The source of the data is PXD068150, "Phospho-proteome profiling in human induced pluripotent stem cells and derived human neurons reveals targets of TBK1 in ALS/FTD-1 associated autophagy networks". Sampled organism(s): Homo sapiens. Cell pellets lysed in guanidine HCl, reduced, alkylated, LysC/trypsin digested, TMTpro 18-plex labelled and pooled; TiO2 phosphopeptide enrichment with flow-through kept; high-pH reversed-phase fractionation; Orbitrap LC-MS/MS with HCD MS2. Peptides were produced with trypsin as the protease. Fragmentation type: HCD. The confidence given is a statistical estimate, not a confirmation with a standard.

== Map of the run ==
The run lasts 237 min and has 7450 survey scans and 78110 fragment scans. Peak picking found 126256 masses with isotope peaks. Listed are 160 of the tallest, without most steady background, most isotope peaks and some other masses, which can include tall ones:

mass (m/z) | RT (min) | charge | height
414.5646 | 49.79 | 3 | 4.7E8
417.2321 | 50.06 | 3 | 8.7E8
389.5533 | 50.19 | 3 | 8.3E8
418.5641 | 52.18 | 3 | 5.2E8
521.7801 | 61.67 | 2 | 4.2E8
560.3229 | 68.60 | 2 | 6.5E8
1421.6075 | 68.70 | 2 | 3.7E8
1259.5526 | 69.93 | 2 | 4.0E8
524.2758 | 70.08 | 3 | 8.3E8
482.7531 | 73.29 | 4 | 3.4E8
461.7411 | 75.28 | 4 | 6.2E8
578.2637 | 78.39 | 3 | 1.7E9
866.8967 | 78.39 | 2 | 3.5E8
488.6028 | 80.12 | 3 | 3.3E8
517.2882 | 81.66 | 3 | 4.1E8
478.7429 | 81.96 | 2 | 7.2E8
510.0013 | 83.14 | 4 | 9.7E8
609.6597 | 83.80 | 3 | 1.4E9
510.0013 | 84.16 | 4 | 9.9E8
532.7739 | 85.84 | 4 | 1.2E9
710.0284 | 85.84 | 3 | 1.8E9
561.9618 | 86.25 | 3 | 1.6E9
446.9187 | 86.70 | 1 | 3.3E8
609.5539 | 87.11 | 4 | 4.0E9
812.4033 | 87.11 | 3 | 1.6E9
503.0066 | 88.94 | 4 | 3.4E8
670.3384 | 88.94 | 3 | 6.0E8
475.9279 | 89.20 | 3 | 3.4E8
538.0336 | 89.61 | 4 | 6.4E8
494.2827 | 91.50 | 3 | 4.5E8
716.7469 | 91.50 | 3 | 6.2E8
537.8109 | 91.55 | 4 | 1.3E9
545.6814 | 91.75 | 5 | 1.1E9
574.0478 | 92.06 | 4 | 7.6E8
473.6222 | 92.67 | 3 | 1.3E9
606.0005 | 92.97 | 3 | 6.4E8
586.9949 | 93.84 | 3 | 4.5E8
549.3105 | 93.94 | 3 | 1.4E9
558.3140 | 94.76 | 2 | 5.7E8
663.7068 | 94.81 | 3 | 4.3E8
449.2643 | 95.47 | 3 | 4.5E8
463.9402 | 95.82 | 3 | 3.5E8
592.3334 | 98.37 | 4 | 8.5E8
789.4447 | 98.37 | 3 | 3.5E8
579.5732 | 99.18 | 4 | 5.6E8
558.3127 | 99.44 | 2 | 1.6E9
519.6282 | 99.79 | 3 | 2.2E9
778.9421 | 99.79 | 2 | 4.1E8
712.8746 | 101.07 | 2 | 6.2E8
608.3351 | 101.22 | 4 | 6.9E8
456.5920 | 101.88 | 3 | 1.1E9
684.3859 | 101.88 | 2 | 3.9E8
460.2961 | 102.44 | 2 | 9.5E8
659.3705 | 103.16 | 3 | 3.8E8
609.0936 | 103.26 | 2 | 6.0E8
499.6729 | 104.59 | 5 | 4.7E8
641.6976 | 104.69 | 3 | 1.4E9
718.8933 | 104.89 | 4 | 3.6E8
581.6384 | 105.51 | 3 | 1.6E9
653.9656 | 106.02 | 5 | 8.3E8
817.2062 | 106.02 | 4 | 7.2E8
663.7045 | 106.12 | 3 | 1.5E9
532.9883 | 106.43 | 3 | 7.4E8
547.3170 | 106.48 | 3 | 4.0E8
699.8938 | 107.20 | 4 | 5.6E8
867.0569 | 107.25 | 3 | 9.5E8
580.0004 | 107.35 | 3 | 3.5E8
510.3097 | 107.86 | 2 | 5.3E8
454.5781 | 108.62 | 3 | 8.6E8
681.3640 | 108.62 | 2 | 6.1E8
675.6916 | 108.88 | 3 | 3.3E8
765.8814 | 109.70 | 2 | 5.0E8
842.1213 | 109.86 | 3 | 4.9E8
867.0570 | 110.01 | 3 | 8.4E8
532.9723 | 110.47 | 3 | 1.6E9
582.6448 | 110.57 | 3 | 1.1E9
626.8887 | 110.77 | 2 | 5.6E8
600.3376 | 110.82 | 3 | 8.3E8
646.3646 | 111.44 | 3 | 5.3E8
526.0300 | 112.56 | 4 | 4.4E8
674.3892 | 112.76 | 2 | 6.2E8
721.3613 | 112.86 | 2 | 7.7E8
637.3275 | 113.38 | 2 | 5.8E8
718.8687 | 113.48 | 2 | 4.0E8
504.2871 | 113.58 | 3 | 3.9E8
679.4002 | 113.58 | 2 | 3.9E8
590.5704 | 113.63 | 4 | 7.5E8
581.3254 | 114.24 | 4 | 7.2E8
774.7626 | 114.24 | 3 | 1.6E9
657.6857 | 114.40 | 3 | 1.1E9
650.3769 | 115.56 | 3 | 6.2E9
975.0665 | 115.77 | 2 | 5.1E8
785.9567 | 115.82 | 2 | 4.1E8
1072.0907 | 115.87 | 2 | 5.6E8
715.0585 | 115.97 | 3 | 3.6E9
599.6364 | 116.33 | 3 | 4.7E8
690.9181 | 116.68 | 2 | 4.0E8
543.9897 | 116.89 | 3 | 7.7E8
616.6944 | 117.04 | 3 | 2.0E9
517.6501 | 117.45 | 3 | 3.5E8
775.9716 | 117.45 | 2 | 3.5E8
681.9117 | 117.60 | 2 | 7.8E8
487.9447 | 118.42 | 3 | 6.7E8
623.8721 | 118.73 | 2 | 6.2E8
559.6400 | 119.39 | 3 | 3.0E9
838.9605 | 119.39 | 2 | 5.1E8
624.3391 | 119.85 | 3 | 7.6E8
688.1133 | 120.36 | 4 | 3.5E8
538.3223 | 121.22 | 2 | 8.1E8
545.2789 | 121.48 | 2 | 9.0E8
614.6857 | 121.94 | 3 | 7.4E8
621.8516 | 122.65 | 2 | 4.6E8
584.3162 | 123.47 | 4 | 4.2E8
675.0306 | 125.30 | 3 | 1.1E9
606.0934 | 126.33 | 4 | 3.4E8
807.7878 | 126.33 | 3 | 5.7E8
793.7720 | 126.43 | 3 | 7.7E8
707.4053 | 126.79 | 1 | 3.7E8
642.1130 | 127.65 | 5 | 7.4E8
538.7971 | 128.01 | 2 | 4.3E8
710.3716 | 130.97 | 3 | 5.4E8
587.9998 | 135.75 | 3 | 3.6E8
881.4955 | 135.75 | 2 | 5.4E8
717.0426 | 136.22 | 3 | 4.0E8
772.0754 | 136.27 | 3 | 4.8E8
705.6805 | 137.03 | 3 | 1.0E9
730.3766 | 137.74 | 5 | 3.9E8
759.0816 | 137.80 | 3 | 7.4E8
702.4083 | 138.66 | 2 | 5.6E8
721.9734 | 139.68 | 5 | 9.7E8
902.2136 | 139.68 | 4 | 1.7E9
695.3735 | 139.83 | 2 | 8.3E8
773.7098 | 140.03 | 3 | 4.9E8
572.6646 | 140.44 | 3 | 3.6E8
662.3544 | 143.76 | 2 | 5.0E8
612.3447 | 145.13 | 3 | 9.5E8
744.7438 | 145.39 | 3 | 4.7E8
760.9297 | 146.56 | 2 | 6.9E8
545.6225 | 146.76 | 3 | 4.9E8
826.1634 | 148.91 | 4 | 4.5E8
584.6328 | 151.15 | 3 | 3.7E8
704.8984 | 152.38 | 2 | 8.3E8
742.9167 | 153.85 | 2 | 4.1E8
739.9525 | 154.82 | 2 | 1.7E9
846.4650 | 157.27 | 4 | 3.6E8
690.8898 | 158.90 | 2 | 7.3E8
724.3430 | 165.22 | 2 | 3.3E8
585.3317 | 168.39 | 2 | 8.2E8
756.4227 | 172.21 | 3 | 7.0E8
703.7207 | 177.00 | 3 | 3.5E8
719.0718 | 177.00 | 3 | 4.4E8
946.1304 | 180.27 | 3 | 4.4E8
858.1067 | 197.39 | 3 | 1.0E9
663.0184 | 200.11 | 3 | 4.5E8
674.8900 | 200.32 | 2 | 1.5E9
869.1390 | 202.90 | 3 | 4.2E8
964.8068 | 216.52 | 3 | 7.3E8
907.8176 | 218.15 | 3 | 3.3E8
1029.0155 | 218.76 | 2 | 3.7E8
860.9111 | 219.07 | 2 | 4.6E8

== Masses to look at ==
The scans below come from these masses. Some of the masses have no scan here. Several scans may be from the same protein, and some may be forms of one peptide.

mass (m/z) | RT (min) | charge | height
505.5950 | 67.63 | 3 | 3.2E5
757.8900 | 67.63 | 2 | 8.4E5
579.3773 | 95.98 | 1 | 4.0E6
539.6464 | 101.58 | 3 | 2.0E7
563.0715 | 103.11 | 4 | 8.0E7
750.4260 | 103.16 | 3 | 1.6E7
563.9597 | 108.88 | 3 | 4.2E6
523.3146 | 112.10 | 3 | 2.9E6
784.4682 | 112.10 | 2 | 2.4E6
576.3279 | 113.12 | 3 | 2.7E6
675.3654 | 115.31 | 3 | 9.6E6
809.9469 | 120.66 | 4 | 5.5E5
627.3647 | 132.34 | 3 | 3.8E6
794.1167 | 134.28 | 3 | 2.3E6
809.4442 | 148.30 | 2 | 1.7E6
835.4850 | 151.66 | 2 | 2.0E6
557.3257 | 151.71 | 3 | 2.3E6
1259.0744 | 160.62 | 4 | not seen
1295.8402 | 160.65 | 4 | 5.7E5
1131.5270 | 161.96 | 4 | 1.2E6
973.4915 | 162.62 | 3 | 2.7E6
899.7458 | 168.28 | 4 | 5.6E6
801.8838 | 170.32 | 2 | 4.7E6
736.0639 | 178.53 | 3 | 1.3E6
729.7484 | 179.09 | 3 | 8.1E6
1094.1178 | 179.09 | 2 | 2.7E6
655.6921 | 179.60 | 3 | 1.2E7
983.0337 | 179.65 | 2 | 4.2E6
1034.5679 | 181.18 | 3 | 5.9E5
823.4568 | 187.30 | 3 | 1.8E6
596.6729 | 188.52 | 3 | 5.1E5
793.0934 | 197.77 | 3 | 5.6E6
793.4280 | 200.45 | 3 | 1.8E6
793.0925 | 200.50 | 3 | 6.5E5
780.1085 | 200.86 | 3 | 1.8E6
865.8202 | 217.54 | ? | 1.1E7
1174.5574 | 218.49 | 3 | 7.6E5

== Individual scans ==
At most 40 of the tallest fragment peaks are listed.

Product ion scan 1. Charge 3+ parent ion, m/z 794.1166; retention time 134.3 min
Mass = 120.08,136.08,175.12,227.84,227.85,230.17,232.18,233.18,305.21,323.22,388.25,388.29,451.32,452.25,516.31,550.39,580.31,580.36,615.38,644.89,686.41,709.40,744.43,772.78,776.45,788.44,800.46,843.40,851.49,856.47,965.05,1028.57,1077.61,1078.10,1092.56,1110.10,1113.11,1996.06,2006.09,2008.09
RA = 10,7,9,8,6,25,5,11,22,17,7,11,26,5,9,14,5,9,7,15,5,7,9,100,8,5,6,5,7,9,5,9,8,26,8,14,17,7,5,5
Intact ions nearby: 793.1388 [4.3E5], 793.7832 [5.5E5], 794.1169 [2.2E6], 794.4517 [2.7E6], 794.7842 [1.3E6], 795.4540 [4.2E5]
Fragment annotation: 451.32 is y1+, 580.36 is y2+, 709.40 is y3+, 856.47 is y4+, 644.89 is y5++, 851.49 is y9++, 965.05 is y11++, 452.25 is b1+, 580.31 is b2+, 1092.56 is b7+, 516.31 is b2-CH4SO+, 615.38 is b3-CH4SO+, 686.41 is b4-CH4SO+, 800.46 is b5-CH4SO+, 1028.57 is b7-CH4SO+, 772.78 is precursor-CH4SO+++, 788.44 is precursor-NH3+++, 120.08 is imm. F, 305.21 is cleaved tag
Proposed peptides:
- (tmtpro)-M(ox)QVANIDK(tmtpro)FEEK(tmtpro) (0.99)

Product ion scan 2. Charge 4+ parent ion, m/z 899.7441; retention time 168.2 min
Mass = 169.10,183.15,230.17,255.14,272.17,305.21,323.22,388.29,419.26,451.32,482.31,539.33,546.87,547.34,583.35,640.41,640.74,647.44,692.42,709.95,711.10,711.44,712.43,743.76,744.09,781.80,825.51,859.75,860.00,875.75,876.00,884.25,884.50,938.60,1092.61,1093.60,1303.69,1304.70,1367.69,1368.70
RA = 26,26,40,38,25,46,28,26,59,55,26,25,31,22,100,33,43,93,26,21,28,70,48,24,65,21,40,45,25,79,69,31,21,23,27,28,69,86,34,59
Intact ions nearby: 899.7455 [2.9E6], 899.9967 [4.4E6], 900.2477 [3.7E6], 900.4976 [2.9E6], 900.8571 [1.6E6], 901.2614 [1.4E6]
Fragment annotation: 272.17 is y2+, 482.31 is y4+, 583.35 is y5+, 1367.69 is y12+, 547.34 is b2+, 546.87 is b4++, 743.76 is b11+++, 255.14 is y2-NH3+, 1092.61 is y10-CH4SO+, 1303.69 is y12-CH4SO+, 305.21 is cleaved tag, 1093.60 is y10-CH4SO+ isotope, 1304.70 is y12-CH4SO+ isotope
Proposed peptides:
- (tmtpro)-LELK(tmtpro)PIDK(tmtpro)S(ph)PDPNPIM(ox)TDTPIPR (0.85)

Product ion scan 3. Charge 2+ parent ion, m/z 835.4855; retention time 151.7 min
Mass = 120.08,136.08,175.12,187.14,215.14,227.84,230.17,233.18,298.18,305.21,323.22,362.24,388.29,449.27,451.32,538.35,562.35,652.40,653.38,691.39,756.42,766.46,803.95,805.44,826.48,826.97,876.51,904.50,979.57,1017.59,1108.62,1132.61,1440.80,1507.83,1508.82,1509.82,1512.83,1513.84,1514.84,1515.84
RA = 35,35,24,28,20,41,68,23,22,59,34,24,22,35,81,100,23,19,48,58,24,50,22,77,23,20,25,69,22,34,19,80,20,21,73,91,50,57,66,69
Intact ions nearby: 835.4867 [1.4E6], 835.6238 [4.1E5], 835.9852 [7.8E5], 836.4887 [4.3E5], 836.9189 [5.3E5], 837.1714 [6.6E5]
Fragment annotation: 451.32 is y1+, 538.35 is y2+, 653.38 is y3+, 766.46 is y4+, 979.57 is y6+, 1108.62 is y7+, 362.24 is b1+, 449.27 is b2+, 562.35 is b3+, 691.39 is b4+, 805.44 is b5+, 904.50 is b6+, 1017.59 is b7+, 1132.61 is b8+, 876.51 is a6+, 826.48 is precursor-H2O++, 826.97 is precursor-NH3++, 305.21 is cleaved tag
Proposed peptides:
- (tmtpro)-GSLENVLDSK(tmtpro) (0.99)

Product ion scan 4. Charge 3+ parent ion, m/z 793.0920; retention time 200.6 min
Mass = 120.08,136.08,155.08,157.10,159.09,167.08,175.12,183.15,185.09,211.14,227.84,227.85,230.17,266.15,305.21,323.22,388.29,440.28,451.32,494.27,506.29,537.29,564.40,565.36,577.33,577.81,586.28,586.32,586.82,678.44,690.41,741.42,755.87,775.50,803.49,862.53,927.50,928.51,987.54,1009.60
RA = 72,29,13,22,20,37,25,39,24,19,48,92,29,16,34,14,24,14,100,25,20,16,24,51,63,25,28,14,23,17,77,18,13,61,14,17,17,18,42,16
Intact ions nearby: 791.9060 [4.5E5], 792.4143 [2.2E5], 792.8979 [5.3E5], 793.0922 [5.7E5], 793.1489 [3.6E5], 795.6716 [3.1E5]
Fragment annotation: 451.32 is y1+, 565.36 is y2+, 678.44 is y3+, 775.50 is y4+, 862.53 is y5+, 1009.60 is y6+, 506.29 is b2+, 577.33 is b3+, 690.41 is b4+, 803.49 is b5+, 987.54 is b7-H3PO4+, 157.10 is int PS-CO, 167.08 is int PS-H2O, 183.15 is int PL-CO, 185.09 is int PS, 211.14 is int PL, 120.08 is imm. F, 305.21 is cleaved tag
Proposed peptides:
- (tmtpro)-NSAILS(ph)DPSVFSPLNK(tmtpro) (0.99)

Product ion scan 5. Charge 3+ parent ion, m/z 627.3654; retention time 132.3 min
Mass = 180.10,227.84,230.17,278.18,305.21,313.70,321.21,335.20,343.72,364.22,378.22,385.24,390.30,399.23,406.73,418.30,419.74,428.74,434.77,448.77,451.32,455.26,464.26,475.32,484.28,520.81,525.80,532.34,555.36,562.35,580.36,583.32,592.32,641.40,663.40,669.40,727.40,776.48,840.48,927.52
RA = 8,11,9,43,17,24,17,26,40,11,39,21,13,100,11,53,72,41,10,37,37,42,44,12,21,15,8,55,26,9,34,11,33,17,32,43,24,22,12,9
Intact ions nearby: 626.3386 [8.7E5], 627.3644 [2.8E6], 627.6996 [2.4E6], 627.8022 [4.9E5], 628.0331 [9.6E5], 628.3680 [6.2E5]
Fragment annotation: 451.32 is y1+, 580.36 is y2+, 727.40 is y3+, 840.48 is y4+, 418.30 is b1+, 555.36 is b2+, 278.18 is b2++, 313.70 is b3++, 378.22 is b4++, 428.74 is b5++, 927.52 is b6+, 464.26 is b6++, 520.81 is b7++, 562.35 is y2-H2O+, 663.40 is y3-CH4SO+, 776.48 is y4-CH4SO+, 419.74 is b5-H2O++, 455.26 is b6-H2O++, 390.30 is a1+, 305.21 is cleaved tag
Proposed peptides:
- (tmtpro)-IHAETALLM(ox)EK(tmtpro) (0.99)

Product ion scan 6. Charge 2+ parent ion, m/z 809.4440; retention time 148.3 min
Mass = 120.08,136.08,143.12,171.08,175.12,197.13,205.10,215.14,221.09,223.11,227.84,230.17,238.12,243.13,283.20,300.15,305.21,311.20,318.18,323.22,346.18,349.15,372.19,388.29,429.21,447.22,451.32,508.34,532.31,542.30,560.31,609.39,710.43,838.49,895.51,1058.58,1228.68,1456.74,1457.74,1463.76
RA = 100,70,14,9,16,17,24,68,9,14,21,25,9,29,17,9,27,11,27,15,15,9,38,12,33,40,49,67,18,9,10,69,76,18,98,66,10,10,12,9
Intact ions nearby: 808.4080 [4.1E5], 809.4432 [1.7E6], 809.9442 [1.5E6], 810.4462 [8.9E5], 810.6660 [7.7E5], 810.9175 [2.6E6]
Fragment annotation: no ion series assigned
Proposed peptides: not identified

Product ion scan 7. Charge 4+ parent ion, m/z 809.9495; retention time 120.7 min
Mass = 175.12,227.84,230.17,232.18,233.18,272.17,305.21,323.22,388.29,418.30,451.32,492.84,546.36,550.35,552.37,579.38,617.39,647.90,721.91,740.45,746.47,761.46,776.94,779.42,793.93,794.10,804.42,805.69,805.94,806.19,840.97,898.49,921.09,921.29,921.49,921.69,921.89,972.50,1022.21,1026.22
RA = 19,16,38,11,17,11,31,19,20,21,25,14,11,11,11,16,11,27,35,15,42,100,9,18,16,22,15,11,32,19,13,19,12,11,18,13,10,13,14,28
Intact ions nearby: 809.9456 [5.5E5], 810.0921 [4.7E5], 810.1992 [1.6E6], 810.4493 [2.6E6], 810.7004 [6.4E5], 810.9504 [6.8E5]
Fragment annotation: 451.32 is y1+, 552.37 is y2+, 492.84 is y3++, 550.35 is y4++, 721.91 is y8++, 418.30 is b1+, 647.90 is b6++, 776.94 is b9++, 840.97 is b10++, 805.69 is precursor-NH3++++, 305.21 is cleaved tag, 805.94 is precursor-NH3++++ isotope, 806.19 is precursor-NH3++++ 2nd isotope
Proposed peptides:
- (tmtpro)-LK(tmtpro)ESLDSGNQNGGNDDK(tmtpro)TK(tmtpro) (0.99)

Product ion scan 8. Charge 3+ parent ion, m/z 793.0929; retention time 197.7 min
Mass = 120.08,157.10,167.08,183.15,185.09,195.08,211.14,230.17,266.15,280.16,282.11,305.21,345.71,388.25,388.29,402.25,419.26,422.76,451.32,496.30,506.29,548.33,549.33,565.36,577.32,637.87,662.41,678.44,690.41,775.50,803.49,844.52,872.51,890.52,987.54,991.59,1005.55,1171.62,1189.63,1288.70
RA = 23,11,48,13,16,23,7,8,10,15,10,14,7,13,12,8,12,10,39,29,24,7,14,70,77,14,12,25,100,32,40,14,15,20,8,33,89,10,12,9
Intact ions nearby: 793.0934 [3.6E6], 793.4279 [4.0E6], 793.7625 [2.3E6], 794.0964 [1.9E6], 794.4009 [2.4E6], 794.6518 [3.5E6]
Same precursor as scan 4, but 3 min earlier. A modification may sit on another residue here, which would move the fragments between the two sites. Recurring here: scan 4's b2+, b3+, b4+, b5+, y1+, y2+, y3+ and y4+.
Fragment annotation: 451.32 is y1+, 565.36 is y2+, 678.44 is y3+, 775.50 is y4+, 388.25 is y4++, 419.26 is b1+, 506.29 is b2+, 577.32 is b3+, 690.41 is b4+, 803.49 is b5+, 890.52 is b6+, 1005.55 is b7+, 1189.63 is b9+, 1288.70 is b10+, 548.33 is y2-NH3+, 844.52 is y5-H3PO4+, 422.76 is y5-H3PO4++, 991.59 is y6-H3PO4+, 496.30 is y6-H3PO4++, 637.87 is y9-H3PO4++, 872.51 is b6-H2O+, 987.54 is b7-H2O+, 1171.62 is b9-H2O+, 549.33 is a3+, 662.41 is a4+, 157.10 is int PS-CO, 167.08 is int PS-H2O, 183.15 is int PL-CO, 185.09 is int PS, 211.14 is int PL, 120.08 is imm. F, 305.21 is cleaved tag
Proposed peptides:
- (tmtpro)-NSAILSDPSVFS(ph)PLNK(tmtpro) (0.99)

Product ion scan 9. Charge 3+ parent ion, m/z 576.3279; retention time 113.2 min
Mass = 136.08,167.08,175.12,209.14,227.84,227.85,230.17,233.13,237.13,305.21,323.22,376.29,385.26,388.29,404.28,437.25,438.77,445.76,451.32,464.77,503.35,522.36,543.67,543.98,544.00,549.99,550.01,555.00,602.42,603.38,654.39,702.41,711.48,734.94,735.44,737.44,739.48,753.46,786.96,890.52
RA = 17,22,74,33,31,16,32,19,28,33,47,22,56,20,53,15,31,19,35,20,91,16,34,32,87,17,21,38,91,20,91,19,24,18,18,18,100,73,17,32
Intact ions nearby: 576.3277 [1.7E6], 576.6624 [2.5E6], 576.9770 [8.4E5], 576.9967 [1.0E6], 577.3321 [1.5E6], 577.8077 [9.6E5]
Fragment annotation: 175.12 is y1+, 385.26 is y3+, 404.28 is b1+, 503.35 is b2+, 602.42 is b3+, 739.48 is b4+, 438.77 is b5++, 654.39 is y6-H3PO4+, 753.46 is y7-H3PO4+, 890.52 is y8-H3PO4+, 445.76 is y8-H3PO4++, 376.29 is a1+, 711.48 is a4+, 543.67 is precursor-H3PO4+++, 209.14 is int VH-CO, 237.13 is int VH, 437.25 is int HVTV, 305.21 is cleaved tag
Proposed peptides:
- (tmtpro)-VVVHHVTVS(ph)PLR (0.90)
- (tmtpro)-VVVHHVT(ph)VSPLR (0.10)
Too few site-determining ions to place the modification firmly.

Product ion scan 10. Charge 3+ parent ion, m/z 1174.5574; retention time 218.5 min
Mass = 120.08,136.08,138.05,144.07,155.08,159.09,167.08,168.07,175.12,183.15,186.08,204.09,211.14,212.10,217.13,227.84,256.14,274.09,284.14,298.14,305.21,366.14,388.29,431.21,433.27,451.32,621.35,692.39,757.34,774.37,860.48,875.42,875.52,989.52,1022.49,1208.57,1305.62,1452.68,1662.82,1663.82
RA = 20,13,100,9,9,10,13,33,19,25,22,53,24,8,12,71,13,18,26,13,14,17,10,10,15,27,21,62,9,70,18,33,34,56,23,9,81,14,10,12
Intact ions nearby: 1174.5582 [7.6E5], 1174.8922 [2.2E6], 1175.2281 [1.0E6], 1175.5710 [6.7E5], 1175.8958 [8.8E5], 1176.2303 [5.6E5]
Fragment annotation: 175.12 is y1+, 774.37 is y7+, 875.42 is y8+, 1022.49 is y9+, 1208.57 is y10+, 1305.62 is y11+, 1452.68 is y12+, 1662.82 is y14+, 433.27 is b1+, 621.35 is b3+, 692.39 is b4+, 860.48 is b6+, 989.52 is b7+, 757.34 is y7-NH3+, 155.08 is int PG, 183.15 is int PL-CO, 211.14 is int PL, 256.14 is int PW-CO, 284.14 is int PW, 298.14 is int PAE, 431.21 is int FPW, 120.08 is imm. F, 159.09 is imm. W, 305.21 is cleaved tag, 1663.82 is y14+ isotope
Proposed peptides:
- (tmtpro)-QTSAPAEPFSSSS(ph)PTPLFPWFTPGSQTER (0.35)
- (tmtpro)-QTSAPAEPFS(ph)SSSPTPLFPWFTPGSQTER (0.15)
- (tmtpro)-QTSAPAEPFSSSSPT(ph)PLFPWFTPGSQTER (0.15)
- (tmtpro)-QTSAPAEPFSS(ph)SSPTPLFPWFTPGSQTER (0.15)
Too few site-determining ions to place the modification firmly.

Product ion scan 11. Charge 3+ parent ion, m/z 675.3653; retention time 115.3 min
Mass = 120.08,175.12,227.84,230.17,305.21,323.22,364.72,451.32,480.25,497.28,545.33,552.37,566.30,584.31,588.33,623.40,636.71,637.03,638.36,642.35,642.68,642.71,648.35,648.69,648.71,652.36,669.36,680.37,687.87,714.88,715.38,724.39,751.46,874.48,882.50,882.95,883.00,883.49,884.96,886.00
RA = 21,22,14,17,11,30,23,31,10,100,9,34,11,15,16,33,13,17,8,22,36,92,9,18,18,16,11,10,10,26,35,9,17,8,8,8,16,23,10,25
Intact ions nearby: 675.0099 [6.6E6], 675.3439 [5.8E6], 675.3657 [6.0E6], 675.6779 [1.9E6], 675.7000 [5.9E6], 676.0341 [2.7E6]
Fragment annotation: 451.32 is y1+, 552.37 is y2+, 623.40 is y3+, 751.46 is y4+, 545.33 is b2-NH3+, 364.72 is b4-H3PO4++, 588.33 is b8-H3PO4++, 652.36 is b9-H3PO4++, 687.87 is b10-H3PO4++, 642.71 is precursor-H3PO4+++, 669.36 is precursor-H2O+++, 120.08 is imm. F, 305.21 is cleaved tag
Proposed peptides:
- (tmtpro)-RTPS(ph)ATFQQATK(tmtpro) (0.80)

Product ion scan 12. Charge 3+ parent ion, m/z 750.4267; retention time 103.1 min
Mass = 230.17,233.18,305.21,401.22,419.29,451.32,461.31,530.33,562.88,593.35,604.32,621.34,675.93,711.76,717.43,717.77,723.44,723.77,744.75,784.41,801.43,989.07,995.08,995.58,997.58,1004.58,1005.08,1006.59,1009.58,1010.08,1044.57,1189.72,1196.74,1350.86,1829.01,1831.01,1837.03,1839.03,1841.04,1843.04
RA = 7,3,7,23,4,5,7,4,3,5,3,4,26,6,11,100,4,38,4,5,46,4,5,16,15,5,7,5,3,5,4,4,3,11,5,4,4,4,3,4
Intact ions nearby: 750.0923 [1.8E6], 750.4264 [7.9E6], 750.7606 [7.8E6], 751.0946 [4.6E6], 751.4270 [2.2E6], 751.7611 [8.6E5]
Fragment annotation: 451.32 is y1+, 562.88 is y4++, 1350.86 is y6+, 675.93 is y6++, 461.31 is b1+, 621.34 is b2+, 604.32 is b2-NH3+, 801.43 is b4-H3PO4+, 401.22 is b4-H3PO4++, 593.35 is a2+, 717.77 is precursor-H3PO4+++, 744.75 is precursor-NH3+++, 305.21 is cleaved tag
Proposed peptides:
- (tmtpro)-RC(cam)PT(ph)PEIQK(tmtpro)K(tmtpro) (0.99)

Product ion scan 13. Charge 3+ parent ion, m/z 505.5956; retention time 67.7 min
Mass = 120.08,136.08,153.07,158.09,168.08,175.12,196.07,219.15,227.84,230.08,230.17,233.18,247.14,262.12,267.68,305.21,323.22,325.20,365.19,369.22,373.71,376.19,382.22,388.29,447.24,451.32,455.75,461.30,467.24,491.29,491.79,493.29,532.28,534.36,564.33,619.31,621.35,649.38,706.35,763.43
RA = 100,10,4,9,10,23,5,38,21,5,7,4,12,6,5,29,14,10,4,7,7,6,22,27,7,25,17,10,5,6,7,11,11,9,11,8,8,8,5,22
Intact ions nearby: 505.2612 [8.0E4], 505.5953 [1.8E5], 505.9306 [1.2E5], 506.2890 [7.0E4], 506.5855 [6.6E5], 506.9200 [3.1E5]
Fragment annotation: 175.12 is y1+, 376.19 is y3+, 532.28 is y5+, 619.31 is y6+, 706.35 is y7+, 493.29 is b2+, 564.33 is b3+, 621.35 is b4+, 158.09 is y1-NH3+, 305.21 is cleaved tag
Proposed peptides:
- (tmtpro)-TSAGTSSSGVSNR (0.99)

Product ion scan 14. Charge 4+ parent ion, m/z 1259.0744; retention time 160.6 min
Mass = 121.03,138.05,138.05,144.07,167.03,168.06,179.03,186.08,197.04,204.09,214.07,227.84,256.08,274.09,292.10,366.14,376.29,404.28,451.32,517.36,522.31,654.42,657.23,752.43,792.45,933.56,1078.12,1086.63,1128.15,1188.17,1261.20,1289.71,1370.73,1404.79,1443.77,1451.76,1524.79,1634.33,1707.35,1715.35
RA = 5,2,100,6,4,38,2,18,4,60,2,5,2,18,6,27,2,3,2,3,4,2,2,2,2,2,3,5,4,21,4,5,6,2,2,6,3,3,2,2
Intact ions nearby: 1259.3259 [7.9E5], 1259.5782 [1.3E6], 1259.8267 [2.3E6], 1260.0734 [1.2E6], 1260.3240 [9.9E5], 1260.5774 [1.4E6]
Fragment annotation: 522.31 is y4+, 933.56 is y8+, 1404.79 is y13+, 404.28 is b1+, 517.36 is b2+, 654.42 is b3+, 376.29 is a1+, 138.05 is oxonium HexNAc fragment, 144.07 is oxonium HexNAc fragment, 168.06 is oxonium HexNAc-2H2O, 186.08 is oxonium HexNAc-H2O, 204.09 is oxonium HexNAc, 274.09 is oxonium NeuAc-H2O, 292.10 is oxonium NeuAc, 366.14 is oxonium HexHexNAc, 657.23 is oxonium HexHexNAcNeuAc, 792.45 is Y1+++, 1086.63 is Y0++, 1188.17 is Y1++, 1289.71 is Y2++, 1370.73 is Y3++, 1451.76 is Y4++
Proposed peptides:
- (tmtpro)-VLHNGTLAELQGLPHIR with an N-glycan of about 2861 Da, composition not settled (0.90)

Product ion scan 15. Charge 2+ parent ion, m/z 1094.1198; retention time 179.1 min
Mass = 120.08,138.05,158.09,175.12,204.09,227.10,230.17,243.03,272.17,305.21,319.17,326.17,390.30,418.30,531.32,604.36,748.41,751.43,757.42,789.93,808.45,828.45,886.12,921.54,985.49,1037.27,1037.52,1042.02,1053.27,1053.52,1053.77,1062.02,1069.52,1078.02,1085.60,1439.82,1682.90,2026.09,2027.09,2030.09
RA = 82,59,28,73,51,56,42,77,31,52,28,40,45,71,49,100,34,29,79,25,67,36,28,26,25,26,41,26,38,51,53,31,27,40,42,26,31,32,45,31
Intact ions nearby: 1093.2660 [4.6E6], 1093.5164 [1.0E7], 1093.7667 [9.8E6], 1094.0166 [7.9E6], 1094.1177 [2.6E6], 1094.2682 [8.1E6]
Fragment annotation: 175.12 is y1+, 272.17 is y2+, 1439.82 is y13+, 1682.90 is y15+, 748.41 is b4+, 158.09 is y1-NH3+, 1085.60 is precursor-NH3++, 305.21 is cleaved tag
Proposed peptides:
- (tmtpro)-TVNELQNLTSAEVIVPR (0.90)

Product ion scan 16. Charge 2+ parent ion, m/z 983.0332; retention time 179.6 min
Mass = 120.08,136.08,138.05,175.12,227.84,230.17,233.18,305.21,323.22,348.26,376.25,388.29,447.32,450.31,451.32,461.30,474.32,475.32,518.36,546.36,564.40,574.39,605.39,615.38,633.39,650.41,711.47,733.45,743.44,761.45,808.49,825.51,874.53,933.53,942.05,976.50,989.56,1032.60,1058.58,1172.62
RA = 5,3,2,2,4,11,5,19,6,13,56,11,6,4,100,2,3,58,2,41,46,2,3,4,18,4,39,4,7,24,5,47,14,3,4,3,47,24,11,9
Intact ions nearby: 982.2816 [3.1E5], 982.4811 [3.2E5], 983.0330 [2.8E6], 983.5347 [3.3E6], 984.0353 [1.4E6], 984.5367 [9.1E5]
Fragment annotation: 451.32 is y1+, 564.40 is y2+, 711.47 is y3+, 825.51 is y4+, 976.50 is y5+, 376.25 is b1+, 475.32 is b2+, 546.36 is b3+, 633.39 is b4+, 761.45 is b5+, 874.53 is b6+, 989.56 is b7+, 808.49 is y4-NH3+, 615.38 is b4-H2O+, 743.44 is b5-H2O+, 348.26 is a1+, 447.32 is a2+, 518.36 is a3+, 605.39 is a4+, 733.45 is a5+, 120.08 is imm. F, 305.21 is cleaved tag
Proposed peptides:
- (tmtpro)-AVASQLDC(triox)NFLK(tmtpro) (0.90)

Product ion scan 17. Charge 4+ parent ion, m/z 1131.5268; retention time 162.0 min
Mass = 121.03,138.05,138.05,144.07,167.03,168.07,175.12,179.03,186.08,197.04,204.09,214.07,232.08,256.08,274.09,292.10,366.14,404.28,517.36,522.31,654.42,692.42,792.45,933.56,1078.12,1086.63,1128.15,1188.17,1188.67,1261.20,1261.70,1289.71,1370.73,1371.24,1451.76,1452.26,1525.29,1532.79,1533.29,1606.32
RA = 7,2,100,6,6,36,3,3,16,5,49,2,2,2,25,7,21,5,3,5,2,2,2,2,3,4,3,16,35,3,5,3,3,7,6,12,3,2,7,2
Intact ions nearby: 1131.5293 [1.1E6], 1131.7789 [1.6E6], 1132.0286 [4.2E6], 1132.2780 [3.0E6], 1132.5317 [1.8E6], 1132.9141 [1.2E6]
Fragment annotation: 175.12 is y1+, 522.31 is y4+, 692.42 is y6+, 933.56 is y8+, 404.28 is b1+, 517.36 is b2+, 654.42 is b3+, 138.05 is oxonium HexNAc fragment, 144.07 is oxonium HexNAc fragment, 168.07 is oxonium HexNAc-2H2O, 186.08 is oxonium HexNAc-H2O, 204.09 is oxonium HexNAc, 274.09 is oxonium NeuAc-H2O, 292.10 is oxonium NeuAc, 366.14 is oxonium HexHexNAc, 792.45 is Y1+++, 1086.63 is Y0++, 1188.17 is Y1++, 1261.20 is Y1+Fuc++, 1289.71 is Y2++, 1370.73 is Y3++, 1451.76 is Y4++, 1532.79 is Y5++, 1188.67 is Y1++ isotope, 1261.70 is Y1+Fuc++ isotope, 1371.24 is Y3++ isotope, 1452.26 is Y4++ isotope, 1533.29 is Y5++ isotope
Proposed peptides:
- (tmtpro)-VLHN(HexNAc4Hex5Fuc1NeuAc2)GTLAELQGLPHIR (0.90)

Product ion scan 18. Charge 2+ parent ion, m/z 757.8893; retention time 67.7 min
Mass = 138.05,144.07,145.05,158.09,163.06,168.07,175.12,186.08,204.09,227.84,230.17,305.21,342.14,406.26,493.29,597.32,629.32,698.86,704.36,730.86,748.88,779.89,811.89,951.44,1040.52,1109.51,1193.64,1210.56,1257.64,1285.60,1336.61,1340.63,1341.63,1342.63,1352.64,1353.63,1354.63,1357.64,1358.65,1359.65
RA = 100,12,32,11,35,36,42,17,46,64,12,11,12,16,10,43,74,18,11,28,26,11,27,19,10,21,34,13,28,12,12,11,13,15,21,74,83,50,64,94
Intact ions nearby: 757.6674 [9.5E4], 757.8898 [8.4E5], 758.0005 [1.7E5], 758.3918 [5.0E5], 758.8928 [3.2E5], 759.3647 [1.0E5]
Fragment annotation: 175.12 is y1+, 951.44 is y10+, 1109.51 is y12+, 406.26 is b1+, 493.29 is b2+, 1040.52 is b9+, 158.09 is y1-NH3+, 748.88 is precursor-H2O++, 305.21 is cleaved tag
Proposed peptides:
- (tmtpro)-TSAGTSSSGVSNR (0.90)

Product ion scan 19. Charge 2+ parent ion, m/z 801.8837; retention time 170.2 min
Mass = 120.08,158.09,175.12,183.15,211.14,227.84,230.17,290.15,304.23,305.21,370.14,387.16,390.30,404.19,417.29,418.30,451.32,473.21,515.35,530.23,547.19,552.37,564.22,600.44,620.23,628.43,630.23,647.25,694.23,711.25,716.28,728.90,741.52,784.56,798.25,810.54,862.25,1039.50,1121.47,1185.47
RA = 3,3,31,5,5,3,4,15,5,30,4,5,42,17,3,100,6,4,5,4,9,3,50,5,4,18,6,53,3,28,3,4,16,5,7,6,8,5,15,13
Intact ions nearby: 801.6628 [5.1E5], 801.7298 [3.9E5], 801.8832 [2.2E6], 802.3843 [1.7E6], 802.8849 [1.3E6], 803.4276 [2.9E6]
Fragment annotation: 175.12 is y1+, 290.15 is y2+, 404.19 is y3+, 564.22 is y4+, 711.25 is y5+, 862.25 is y6+, 1185.47 is y9+, 418.30 is b1+, 515.35 is b2+, 628.43 is b3+, 741.52 is b4+, 158.09 is y1-NH3+, 387.16 is y3-NH3+, 547.19 is y4-NH3+, 647.25 is y5-CH4SO+, 694.23 is y5-NH3+, 798.25 is y6-CH4SO+, 1121.47 is y9-CH4SO+, 390.30 is a1+, 600.44 is a3+, 183.15 is int PI-CO, 211.14 is int PI, 305.21 is cleaved tag
Proposed peptides:
- (tmtpro)-IPIIC(triox)M(ox)C(cam)NDR (0.90)

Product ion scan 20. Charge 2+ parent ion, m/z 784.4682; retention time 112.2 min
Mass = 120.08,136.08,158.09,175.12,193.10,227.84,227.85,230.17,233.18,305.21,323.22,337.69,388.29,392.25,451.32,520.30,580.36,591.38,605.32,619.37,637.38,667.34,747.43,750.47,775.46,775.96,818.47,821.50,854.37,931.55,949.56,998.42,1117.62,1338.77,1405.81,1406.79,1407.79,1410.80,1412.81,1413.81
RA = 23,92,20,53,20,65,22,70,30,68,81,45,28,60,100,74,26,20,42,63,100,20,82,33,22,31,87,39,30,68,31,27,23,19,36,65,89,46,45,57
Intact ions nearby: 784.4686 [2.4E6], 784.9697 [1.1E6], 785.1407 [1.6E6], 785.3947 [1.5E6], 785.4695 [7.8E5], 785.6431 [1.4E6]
Fragment annotation: 451.32 is y1+, 580.36 is y2+, 637.38 is y3+, 750.47 is y4+, 821.50 is y5+, 949.56 is y6+, 392.25 is b1+, 520.30 is b2+, 619.37 is b3+, 747.43 is b4+, 818.47 is b5+, 931.55 is b6+, 1117.62 is b8+, 591.38 is a3+, 775.46 is precursor-H2O++, 775.96 is precursor-NH3++, 305.21 is cleaved tag
Proposed peptides:
- (tmtpro)-SQVQAIGEK(tmtpro) (0.99)

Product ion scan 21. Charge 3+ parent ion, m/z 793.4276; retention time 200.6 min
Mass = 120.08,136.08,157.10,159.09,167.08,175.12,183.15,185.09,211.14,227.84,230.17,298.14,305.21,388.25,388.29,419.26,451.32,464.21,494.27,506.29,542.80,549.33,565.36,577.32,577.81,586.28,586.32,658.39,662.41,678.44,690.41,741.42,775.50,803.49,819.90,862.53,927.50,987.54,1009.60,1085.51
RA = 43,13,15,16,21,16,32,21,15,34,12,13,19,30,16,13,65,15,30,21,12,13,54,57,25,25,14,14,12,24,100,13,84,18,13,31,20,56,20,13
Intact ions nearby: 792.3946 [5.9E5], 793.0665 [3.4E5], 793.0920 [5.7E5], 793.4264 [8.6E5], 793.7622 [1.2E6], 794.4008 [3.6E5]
Fragment annotation: 451.32 is y1+, 565.36 is y2+, 678.44 is y3+, 775.50 is y4+, 388.25 is y4++, 862.53 is y5+, 1009.60 is y6+, 419.26 is b1+, 506.29 is b2+, 577.32 is b3+, 690.41 is b4+, 803.49 is b5+, 1085.51 is b7+, 987.54 is b7-H3PO4+, 549.33 is a3+, 662.41 is a4+, 157.10 is int PS-CO, 167.08 is int PS-H2O, 183.15 is int PL-CO, 185.09 is int PS, 211.14 is int PL, 120.08 is imm. F, 305.21 is cleaved tag
Proposed peptides:
- (tmtpro)-NSAILS(ph)DPSVFSPLNK(tmtpro) selected as M+1 (0.99)

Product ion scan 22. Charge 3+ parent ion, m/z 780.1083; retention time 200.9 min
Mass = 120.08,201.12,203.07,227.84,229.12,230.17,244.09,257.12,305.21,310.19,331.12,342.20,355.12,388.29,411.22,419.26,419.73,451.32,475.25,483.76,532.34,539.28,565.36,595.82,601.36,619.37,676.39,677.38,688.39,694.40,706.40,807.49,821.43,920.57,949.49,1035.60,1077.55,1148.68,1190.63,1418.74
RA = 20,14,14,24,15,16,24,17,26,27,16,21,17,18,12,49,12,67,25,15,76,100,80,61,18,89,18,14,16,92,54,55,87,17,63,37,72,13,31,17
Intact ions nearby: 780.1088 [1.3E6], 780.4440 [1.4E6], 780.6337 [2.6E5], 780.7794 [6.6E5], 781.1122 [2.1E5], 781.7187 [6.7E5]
Fragment annotation: 451.32 is y1+, 565.36 is y2+, 694.40 is y3+, 807.49 is y4+, 920.57 is y5+, 1035.60 is y6+, 1148.68 is y7+, 419.26 is b1+, 532.34 is b2+, 619.37 is b3+, 706.40 is b4+, 821.43 is b5+, 949.49 is b6+, 1077.55 is b7+, 1190.63 is b8+, 1418.74 is b10+, 676.39 is y3-H2O+, 677.38 is y3-NH3+, 601.36 is b3-H2O+, 688.39 is b4-H2O+, 201.12 is int LS, 203.07 is int SD, 229.12 is int ID, 244.09 is int DQ, 257.12 is int QQ, 331.12 is int SDQ, 342.20 is int LID, 305.21 is cleaved tag
Proposed peptides:
- (tmtpro)-NLSSDQQLIDLLENK(tmtpro) (0.99)

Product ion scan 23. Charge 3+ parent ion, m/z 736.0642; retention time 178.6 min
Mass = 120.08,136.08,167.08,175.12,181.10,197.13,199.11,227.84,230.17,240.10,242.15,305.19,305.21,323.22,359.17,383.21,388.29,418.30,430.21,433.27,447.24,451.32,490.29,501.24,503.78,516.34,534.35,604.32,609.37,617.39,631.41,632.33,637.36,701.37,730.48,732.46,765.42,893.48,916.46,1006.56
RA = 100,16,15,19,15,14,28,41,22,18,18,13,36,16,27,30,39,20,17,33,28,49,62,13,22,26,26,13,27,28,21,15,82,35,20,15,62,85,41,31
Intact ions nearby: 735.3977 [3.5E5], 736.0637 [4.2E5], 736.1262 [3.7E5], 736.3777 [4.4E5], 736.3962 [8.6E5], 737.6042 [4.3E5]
Fragment annotation: 433.27 is b1+, 490.29 is b2+, 637.36 is b3+, 765.42 is b4+, 893.48 is b5+, 1006.56 is b6+, 199.11 is y2-H3PO4+, 631.41 is y3-H3PO4+, 732.46 is y4-H3PO4+, 609.37 is a3+, 242.15 is int QL, 516.34 is int TK(tmtpro)-H2O, 534.35 is int TK(tmtpro), 120.08 is imm. F, 305.21 is cleaved tag
Proposed peptides:
- (tmtpro)-QGFQQLQELTK(tmtpro)T(ph)P (0.95)

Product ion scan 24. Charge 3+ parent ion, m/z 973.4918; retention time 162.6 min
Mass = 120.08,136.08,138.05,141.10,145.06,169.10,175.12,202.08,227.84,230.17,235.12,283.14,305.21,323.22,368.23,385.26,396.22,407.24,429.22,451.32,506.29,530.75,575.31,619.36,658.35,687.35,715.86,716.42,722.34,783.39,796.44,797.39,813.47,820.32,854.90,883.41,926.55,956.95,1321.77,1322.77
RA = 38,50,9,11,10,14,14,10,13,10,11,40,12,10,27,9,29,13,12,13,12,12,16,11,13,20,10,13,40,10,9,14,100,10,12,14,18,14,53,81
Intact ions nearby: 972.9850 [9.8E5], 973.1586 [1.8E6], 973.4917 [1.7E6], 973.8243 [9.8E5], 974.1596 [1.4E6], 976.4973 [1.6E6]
Fragment annotation: 175.12 is y1+, 385.26 is y3+, 619.36 is y5+, 716.42 is y6+, 813.47 is y7+, 407.24 is y7++, 926.55 is y8+, 1321.77 is y12+, 506.29 is b2+, 820.32 is b4+, 368.23 is y3-NH3+, 796.44 is y7-NH3+, 575.31 is b3-H3PO4+, 722.34 is b4-H3PO4+, 141.10 is int PA-CO, 169.10 is int PA, 235.12 is int PH, 283.14 is int PAN, 396.22 is int PANI, 429.22 is int PPPH, 136.08 is imm. Y, 305.21 is cleaved tag, 1322.77 is y12+ isotope
Proposed peptides:
- (tmtpro)-SNS(ph)M(ox)PTTGYSAVPANIIPPPHPLR selected as M+1 (0.85)

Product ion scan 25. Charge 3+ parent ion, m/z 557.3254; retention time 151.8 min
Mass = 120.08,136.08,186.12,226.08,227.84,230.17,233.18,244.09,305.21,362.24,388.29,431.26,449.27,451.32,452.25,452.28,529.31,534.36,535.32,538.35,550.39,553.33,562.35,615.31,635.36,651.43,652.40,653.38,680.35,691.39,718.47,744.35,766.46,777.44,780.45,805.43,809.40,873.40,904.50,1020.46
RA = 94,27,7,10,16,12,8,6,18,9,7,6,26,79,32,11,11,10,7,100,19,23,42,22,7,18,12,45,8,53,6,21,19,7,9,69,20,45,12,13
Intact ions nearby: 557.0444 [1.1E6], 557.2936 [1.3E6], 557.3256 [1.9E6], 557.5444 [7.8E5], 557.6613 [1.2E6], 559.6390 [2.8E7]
Same neutral mass as scan 3, in a different charge state and at about the same time. Shared peaks include that scan's b3+, b4+, b5+, b6+, y1+, y2+, y3+ and y4+.
Fragment annotation: 451.32 is y1+, 538.35 is y2+, 653.38 is y3+, 766.46 is y4+, 362.24 is b1+, 449.27 is b2+, 562.35 is b3+, 691.39 is b4+, 805.43 is b5+, 904.50 is b6+, 635.36 is y3-H2O+, 431.26 is b2-H2O+, 534.36 is a3+, 777.44 is a5+, 226.08 is int EN-H2O, 244.09 is int EN, 305.21 is cleaved tag
Proposed peptides:
- (tmtpro)-GSLENVLDSK(tmtpro) (0.99)

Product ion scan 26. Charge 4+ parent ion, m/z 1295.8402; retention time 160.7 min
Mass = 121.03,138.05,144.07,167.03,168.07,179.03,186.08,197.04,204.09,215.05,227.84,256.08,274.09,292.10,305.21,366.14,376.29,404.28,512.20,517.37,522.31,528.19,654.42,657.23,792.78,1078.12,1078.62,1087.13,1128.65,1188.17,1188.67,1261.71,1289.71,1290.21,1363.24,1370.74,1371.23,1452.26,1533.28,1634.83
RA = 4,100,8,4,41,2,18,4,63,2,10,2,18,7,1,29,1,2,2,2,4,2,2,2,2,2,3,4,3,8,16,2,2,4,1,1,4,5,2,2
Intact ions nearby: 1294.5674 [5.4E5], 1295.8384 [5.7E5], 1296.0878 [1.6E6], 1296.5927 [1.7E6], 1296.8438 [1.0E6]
Fragment annotation: 522.31 is y4+, 404.28 is b1+, 517.37 is b2+, 654.42 is b3+, 376.29 is a1+, 138.05 is oxonium HexNAc fragment, 144.07 is oxonium HexNAc fragment, 168.07 is oxonium HexNAc-2H2O, 186.08 is oxonium HexNAc-H2O, 204.09 is oxonium HexNAc, 274.09 is oxonium NeuAc-H2O, 292.10 is oxonium NeuAc, 366.14 is oxonium HexHexNAc, 512.20 is oxonium HexHexNAcFuc, 528.19 is oxonium Hex2HexNAc, 657.23 is oxonium HexHexNAcNeuAc, 1188.17 is Y1++, 1289.71 is Y2++, 1370.74 is Y3++, 305.21 is cleaved tag, 1188.67 is Y1++ isotope, 1290.21 is Y2++ isotope, 1371.23 is Y3++ isotope
Proposed peptides:
- (tmtpro)-VLHN(HexNAc5Hex6Fuc1NeuAc3)GTLAELQGLPHIR selected as M+1 (0.90)

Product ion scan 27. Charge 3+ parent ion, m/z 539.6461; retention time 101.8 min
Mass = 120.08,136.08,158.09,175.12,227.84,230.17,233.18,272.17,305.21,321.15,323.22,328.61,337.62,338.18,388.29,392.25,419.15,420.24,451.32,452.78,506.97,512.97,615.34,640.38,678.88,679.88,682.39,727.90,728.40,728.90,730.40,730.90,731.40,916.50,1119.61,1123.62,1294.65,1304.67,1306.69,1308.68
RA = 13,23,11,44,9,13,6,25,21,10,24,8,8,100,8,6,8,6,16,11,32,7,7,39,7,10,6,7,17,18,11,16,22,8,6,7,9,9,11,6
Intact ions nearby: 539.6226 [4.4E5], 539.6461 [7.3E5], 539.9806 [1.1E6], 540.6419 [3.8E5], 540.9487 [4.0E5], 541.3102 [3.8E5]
Fragment annotation: 175.12 is y1+, 338.18 is y2+, 420.24 is b1+, 640.38 is b6++, 158.09 is y1-NH3+, 321.15 is y2-NH3+, 392.25 is a1+, 136.08 is imm. Y, 305.21 is cleaved tag
Proposed peptides:
- (tmtpro)-DK(tmtpro)ALQDYR (0.90)

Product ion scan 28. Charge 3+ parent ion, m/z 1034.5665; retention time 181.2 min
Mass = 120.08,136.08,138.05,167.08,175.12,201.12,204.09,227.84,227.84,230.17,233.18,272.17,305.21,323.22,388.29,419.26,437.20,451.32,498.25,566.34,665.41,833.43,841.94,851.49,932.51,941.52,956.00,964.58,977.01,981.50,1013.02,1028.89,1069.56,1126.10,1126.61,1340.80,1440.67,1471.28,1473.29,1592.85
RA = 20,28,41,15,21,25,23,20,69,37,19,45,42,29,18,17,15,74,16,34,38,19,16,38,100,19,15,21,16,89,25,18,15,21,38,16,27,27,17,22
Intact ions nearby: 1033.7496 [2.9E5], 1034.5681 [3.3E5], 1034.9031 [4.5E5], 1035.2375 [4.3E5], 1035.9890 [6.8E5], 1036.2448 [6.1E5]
Fragment annotation: 451.32 is y1+, 566.34 is y2+, 665.41 is y3+, 851.49 is y4+, 964.58 is y5+, 419.26 is b1+, 833.43 is b5+, 841.94 is b10++, 956.00 is b12++, 1013.02 is b13++, 1069.56 is b14++, 1126.10 is b15++, 1028.89 is precursor-NH3+++, 305.21 is cleaved tag, 1126.61 is b15++ isotope
Proposed peptides:
- (tmtpro)-NLADDSSENK(tmtpro)VENLLWVDK(tmtpro) (0.99)

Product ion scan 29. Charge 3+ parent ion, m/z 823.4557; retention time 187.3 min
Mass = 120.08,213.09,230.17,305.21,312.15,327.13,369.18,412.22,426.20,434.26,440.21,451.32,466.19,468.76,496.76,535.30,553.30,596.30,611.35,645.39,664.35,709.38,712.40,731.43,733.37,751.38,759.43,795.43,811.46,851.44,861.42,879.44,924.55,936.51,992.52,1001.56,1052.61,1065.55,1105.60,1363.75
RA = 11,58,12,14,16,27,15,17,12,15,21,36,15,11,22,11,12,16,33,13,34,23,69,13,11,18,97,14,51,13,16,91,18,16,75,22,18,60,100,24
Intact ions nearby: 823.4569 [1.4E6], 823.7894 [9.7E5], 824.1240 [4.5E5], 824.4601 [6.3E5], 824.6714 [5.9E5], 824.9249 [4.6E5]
Fragment annotation: 451.32 is y1+, 611.35 is y2+, 712.40 is y3+, 811.46 is y4+, 924.55 is y5+, 1052.61 is y7+, 1363.75 is y10+, 434.26 is b1+, 535.30 is b2+, 664.35 is b3+, 751.38 is b4+, 879.44 is b5+, 992.52 is b6+, 1105.60 is b7+, 733.37 is b4-H2O+, 861.42 is b5-H2O+, 851.44 is a5+, 213.09 is int PD, 312.15 is int PDV, 369.18 is int PDVG, 440.21 is int PDVGA, 553.30 is int PDVGAI, 305.21 is cleaved tag
Proposed peptides:
- (tmtpro)-ETESQLLPDVGAIVTC(cam)K(tmtpro) (0.99)

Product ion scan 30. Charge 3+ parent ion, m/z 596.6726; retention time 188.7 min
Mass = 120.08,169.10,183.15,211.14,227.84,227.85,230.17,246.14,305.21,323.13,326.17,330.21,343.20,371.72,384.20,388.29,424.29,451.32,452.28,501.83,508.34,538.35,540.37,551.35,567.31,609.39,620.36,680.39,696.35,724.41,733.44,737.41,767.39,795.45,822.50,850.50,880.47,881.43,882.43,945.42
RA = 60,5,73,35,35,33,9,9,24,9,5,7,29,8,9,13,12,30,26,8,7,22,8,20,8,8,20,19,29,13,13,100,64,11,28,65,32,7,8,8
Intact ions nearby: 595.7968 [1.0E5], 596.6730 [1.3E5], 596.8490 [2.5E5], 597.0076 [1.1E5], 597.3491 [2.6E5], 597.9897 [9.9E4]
Fragment annotation: 451.32 is y1+, 538.35 is y2+, 609.39 is y3+, 724.41 is y4+, 795.45 is y5+, 567.31 is b2+, 696.35 is b3+, 767.39 is b4+, 880.47 is b5+, 120.08 is imm. F, 305.21 is cleaved tag
Proposed peptides:
- (tmtpro)-DFEALLADASK(tmtpro) (0.98)

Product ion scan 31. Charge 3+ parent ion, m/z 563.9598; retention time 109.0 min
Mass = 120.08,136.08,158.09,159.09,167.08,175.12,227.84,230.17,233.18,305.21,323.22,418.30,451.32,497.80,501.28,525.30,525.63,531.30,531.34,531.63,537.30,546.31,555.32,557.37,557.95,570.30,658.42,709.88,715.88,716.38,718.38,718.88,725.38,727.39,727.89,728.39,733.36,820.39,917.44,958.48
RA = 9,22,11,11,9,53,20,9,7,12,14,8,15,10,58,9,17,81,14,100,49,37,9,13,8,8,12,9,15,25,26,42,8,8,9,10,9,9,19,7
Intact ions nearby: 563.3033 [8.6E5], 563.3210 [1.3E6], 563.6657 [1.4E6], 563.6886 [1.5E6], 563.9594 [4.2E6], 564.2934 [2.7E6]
Fragment annotation: 175.12 is y1+, 501.28 is y4+, 418.30 is b1+, 158.09 is y1-NH3+, 570.30 is y5-H3PO4+, 733.36 is y6-H3PO4+, 820.39 is y7-H3PO4+, 917.44 is y8-H3PO4+, 557.37 is b2-NH3+, 658.42 is b3-NH3+, 546.31 is b7-H3PO4++, 531.30 is precursor-H3PO4+++, 557.95 is precursor-H2O+++, 136.08 is imm. Y, 305.21 is cleaved tag, 531.63 is precursor-H3PO4+++ isotope
Proposed peptides:
- (tmtpro)-IRTPSYS(ph)PTQR (0.99)

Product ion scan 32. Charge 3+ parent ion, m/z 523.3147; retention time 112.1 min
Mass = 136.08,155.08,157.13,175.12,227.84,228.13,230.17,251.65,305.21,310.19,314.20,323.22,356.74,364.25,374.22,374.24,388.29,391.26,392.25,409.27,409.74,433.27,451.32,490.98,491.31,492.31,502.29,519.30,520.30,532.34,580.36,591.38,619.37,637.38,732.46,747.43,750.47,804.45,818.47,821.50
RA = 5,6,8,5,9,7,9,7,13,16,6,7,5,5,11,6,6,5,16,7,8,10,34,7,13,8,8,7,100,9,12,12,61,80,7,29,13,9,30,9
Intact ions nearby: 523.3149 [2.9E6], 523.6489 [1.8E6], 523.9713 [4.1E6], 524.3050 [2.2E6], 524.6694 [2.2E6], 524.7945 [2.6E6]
The same neutral mass as scan 20, in a different charge state and at about the same time. Shared peaks include that scan's b3+, b4+, b5+, y1+, y2+, y3+, y4+ and y5+.
Fragment annotation: 451.32 is y1+, 580.36 is y2+, 637.38 is y3+, 750.47 is y4+, 821.50 is y5+, 392.25 is b1+, 520.30 is b2+, 619.37 is b3+, 747.43 is b4+, 818.47 is b5+, 310.19 is y3-H2O++, 732.46 is y4-H2O+, 502.29 is b2-H2O+, 364.25 is a1+, 492.31 is a2+, 591.38 is a3+, 228.13 is int QV, 305.21 is cleaved tag
Proposed peptides:
- (tmtpro)-SQVQAIGEK(tmtpro) (0.99)

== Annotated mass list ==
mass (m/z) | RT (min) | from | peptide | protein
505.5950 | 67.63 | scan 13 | (tmtpro)-TSAGTSSSGVSNR | KMT2A
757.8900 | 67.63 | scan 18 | (tmtpro)-TSAGTSSSGVSNR | KMT2A
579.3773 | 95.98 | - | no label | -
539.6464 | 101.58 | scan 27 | (tmtpro)-DK(tmtpro)ALQDYR | PSMC6
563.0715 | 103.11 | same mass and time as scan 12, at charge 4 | (tmtpro)-RC(cam)PT(ph)PEIQK(tmtpro)K(tmtpro) | USP8
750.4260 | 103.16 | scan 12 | (tmtpro)-RC(cam)PT(ph)PEIQK(tmtpro)K(tmtpro) | USP8
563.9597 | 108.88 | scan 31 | (tmtpro)-IRTPSYS(ph)PTQR | KMT2A
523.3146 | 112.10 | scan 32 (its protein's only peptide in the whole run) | (tmtpro)-SQVQAIGEK(tmtpro) | WASHC1 (or a close relative) (rests on one peptide)
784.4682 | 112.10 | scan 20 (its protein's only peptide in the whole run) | (tmtpro)-SQVQAIGEK(tmtpro) | WASHC1 (or a close relative) (rests on one peptide)
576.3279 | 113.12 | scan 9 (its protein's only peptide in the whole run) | (tmtpro)-VVVHHVTVS(ph)PLR (site uncertain) | HIVEP1 (rests on one peptide)
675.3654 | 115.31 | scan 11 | (tmtpro)-RTPS(ph)ATFQQATK(tmtpro) (uncertain) | KMT2A, if the peptide is right
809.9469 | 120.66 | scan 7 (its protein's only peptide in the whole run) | (tmtpro)-LK(tmtpro)ESLDSGNQNGGNDDK(tmtpro)TK(tmtpro) | FERRY3 (rests on one peptide)
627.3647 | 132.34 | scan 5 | (tmtpro)-IHAETALLM(ox)EK(tmtpro) | USP8
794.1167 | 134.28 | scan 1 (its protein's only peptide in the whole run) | (tmtpro)-M(ox)QVANIDK(tmtpro)FEEK(tmtpro) | SPG7 (rests on one peptide)
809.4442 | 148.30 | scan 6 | no label | -
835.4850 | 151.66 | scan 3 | (tmtpro)-GSLENVLDSK(tmtpro) | USP8
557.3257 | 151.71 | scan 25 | (tmtpro)-GSLENVLDSK(tmtpro) | USP8
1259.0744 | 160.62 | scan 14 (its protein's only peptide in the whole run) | (tmtpro)-VLHNGTLAELQGLPHIR carrying about 2861 Da of N-glycan of unsettled composition | TPBG (rests on one peptide)
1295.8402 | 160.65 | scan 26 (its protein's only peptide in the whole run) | (tmtpro)-VLHN(HexNAc5Hex6Fuc1NeuAc3)GTLAELQGLPHIR selected as M+1 | TPBG (rests on one peptide)
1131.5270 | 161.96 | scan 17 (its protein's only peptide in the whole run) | (tmtpro)-VLHN(HexNAc4Hex5Fuc1NeuAc2)GTLAELQGLPHIR | TPBG (rests on one peptide)
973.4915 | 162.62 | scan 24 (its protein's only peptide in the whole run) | (tmtpro)-SNS(ph)M(ox)PTTGYSAVPANIIPPPHPLR selected as M+1 | HIVEP1 (rests on one peptide)
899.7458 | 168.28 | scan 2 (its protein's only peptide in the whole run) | (tmtpro)-LELK(tmtpro)PIDK(tmtpro)S(ph)PDPNPIM(ox)TDTPIPR | NEO1 (rests on one peptide)
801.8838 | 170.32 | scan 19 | (tmtpro)-IPIIC(triox)M(ox)C(cam)NDR | RFC1
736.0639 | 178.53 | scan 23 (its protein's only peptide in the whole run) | (tmtpro)-QGFQQLQELTK(tmtpro)T(ph)P | AFF1 (rests on one peptide)
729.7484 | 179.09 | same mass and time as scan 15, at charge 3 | (tmtpro)-TVNELQNLTSAEVIVPR | IGF2BP2
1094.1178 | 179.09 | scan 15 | (tmtpro)-TVNELQNLTSAEVIVPR | IGF2BP2
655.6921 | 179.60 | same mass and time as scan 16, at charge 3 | (tmtpro)-AVASQLDC(triox)NFLK(tmtpro) | PSMC6
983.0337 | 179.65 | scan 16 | (tmtpro)-AVASQLDC(triox)NFLK(tmtpro) | PSMC6
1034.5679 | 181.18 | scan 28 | (tmtpro)-NLADDSSENK(tmtpro)VENLLWVDK(tmtpro) | RFC1
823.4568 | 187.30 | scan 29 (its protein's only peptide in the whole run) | (tmtpro)-ETESQLLPDVGAIVTC(cam)K(tmtpro) | EXOSC1 (rests on one peptide)
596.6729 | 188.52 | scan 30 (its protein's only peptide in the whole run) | (tmtpro)-DFEALLADASK(tmtpro) | PARP16 (rests on one peptide)
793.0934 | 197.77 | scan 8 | (tmtpro)-NSAILSDPSVFS(ph)PLNK(tmtpro) | KMT2A
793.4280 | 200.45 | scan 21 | (tmtpro)-NSAILS(ph)DPSVFSPLNK(tmtpro) selected as M+1 | KMT2A
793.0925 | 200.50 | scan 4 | (tmtpro)-NSAILS(ph)DPSVFSPLNK(tmtpro) | KMT2A
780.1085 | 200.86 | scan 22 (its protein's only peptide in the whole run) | (tmtpro)-NLSSDQQLIDLLENK(tmtpro) | CHD6 (rests on one peptide)
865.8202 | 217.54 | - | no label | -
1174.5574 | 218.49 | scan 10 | (tmtpro)-QTSAPAEPFSSSS(ph)PTPLFPWFTPGSQTER (only a guess) | KMT2A, if the peptide is right

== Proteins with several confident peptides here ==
- Scans 3, 5, 12 and 25: 3 peptides of Ubiquitin carboxyl-terminal hydrolase 8 (USP8, P40818). These scans cover residues 152-161, 465-475 and 574-583 of its 1118 residues.
- Scans 4, 8, 13, 18, 21 and 31: 3 peptides of Histone-lysine N-methyltransferase 2A (KMT2A, Q03164). These scans cover residues 186-201, 722-734 and 2145-2155 of its 3969 residues. Scans 10 and 11 may belong here too.
- Scans 9 and 24: 2 peptides of Zinc finger protein 40 (HIVEP1, P15822). These scans cover residues 563-574 and 839-862 of its 2718 residues.
- Scans 16 and 27: 2 peptides of 26S proteasome regulatory subunit 10B (PSMC6, P62333). These scans cover residues 6-13 and 186-197 of its 389 residues.
- Scans 19 and 28: 2 peptides of Replication factor C subunit 1 (RFC1, P35251). These scans cover residues 571-589 and 746-755 of its 1148 residues.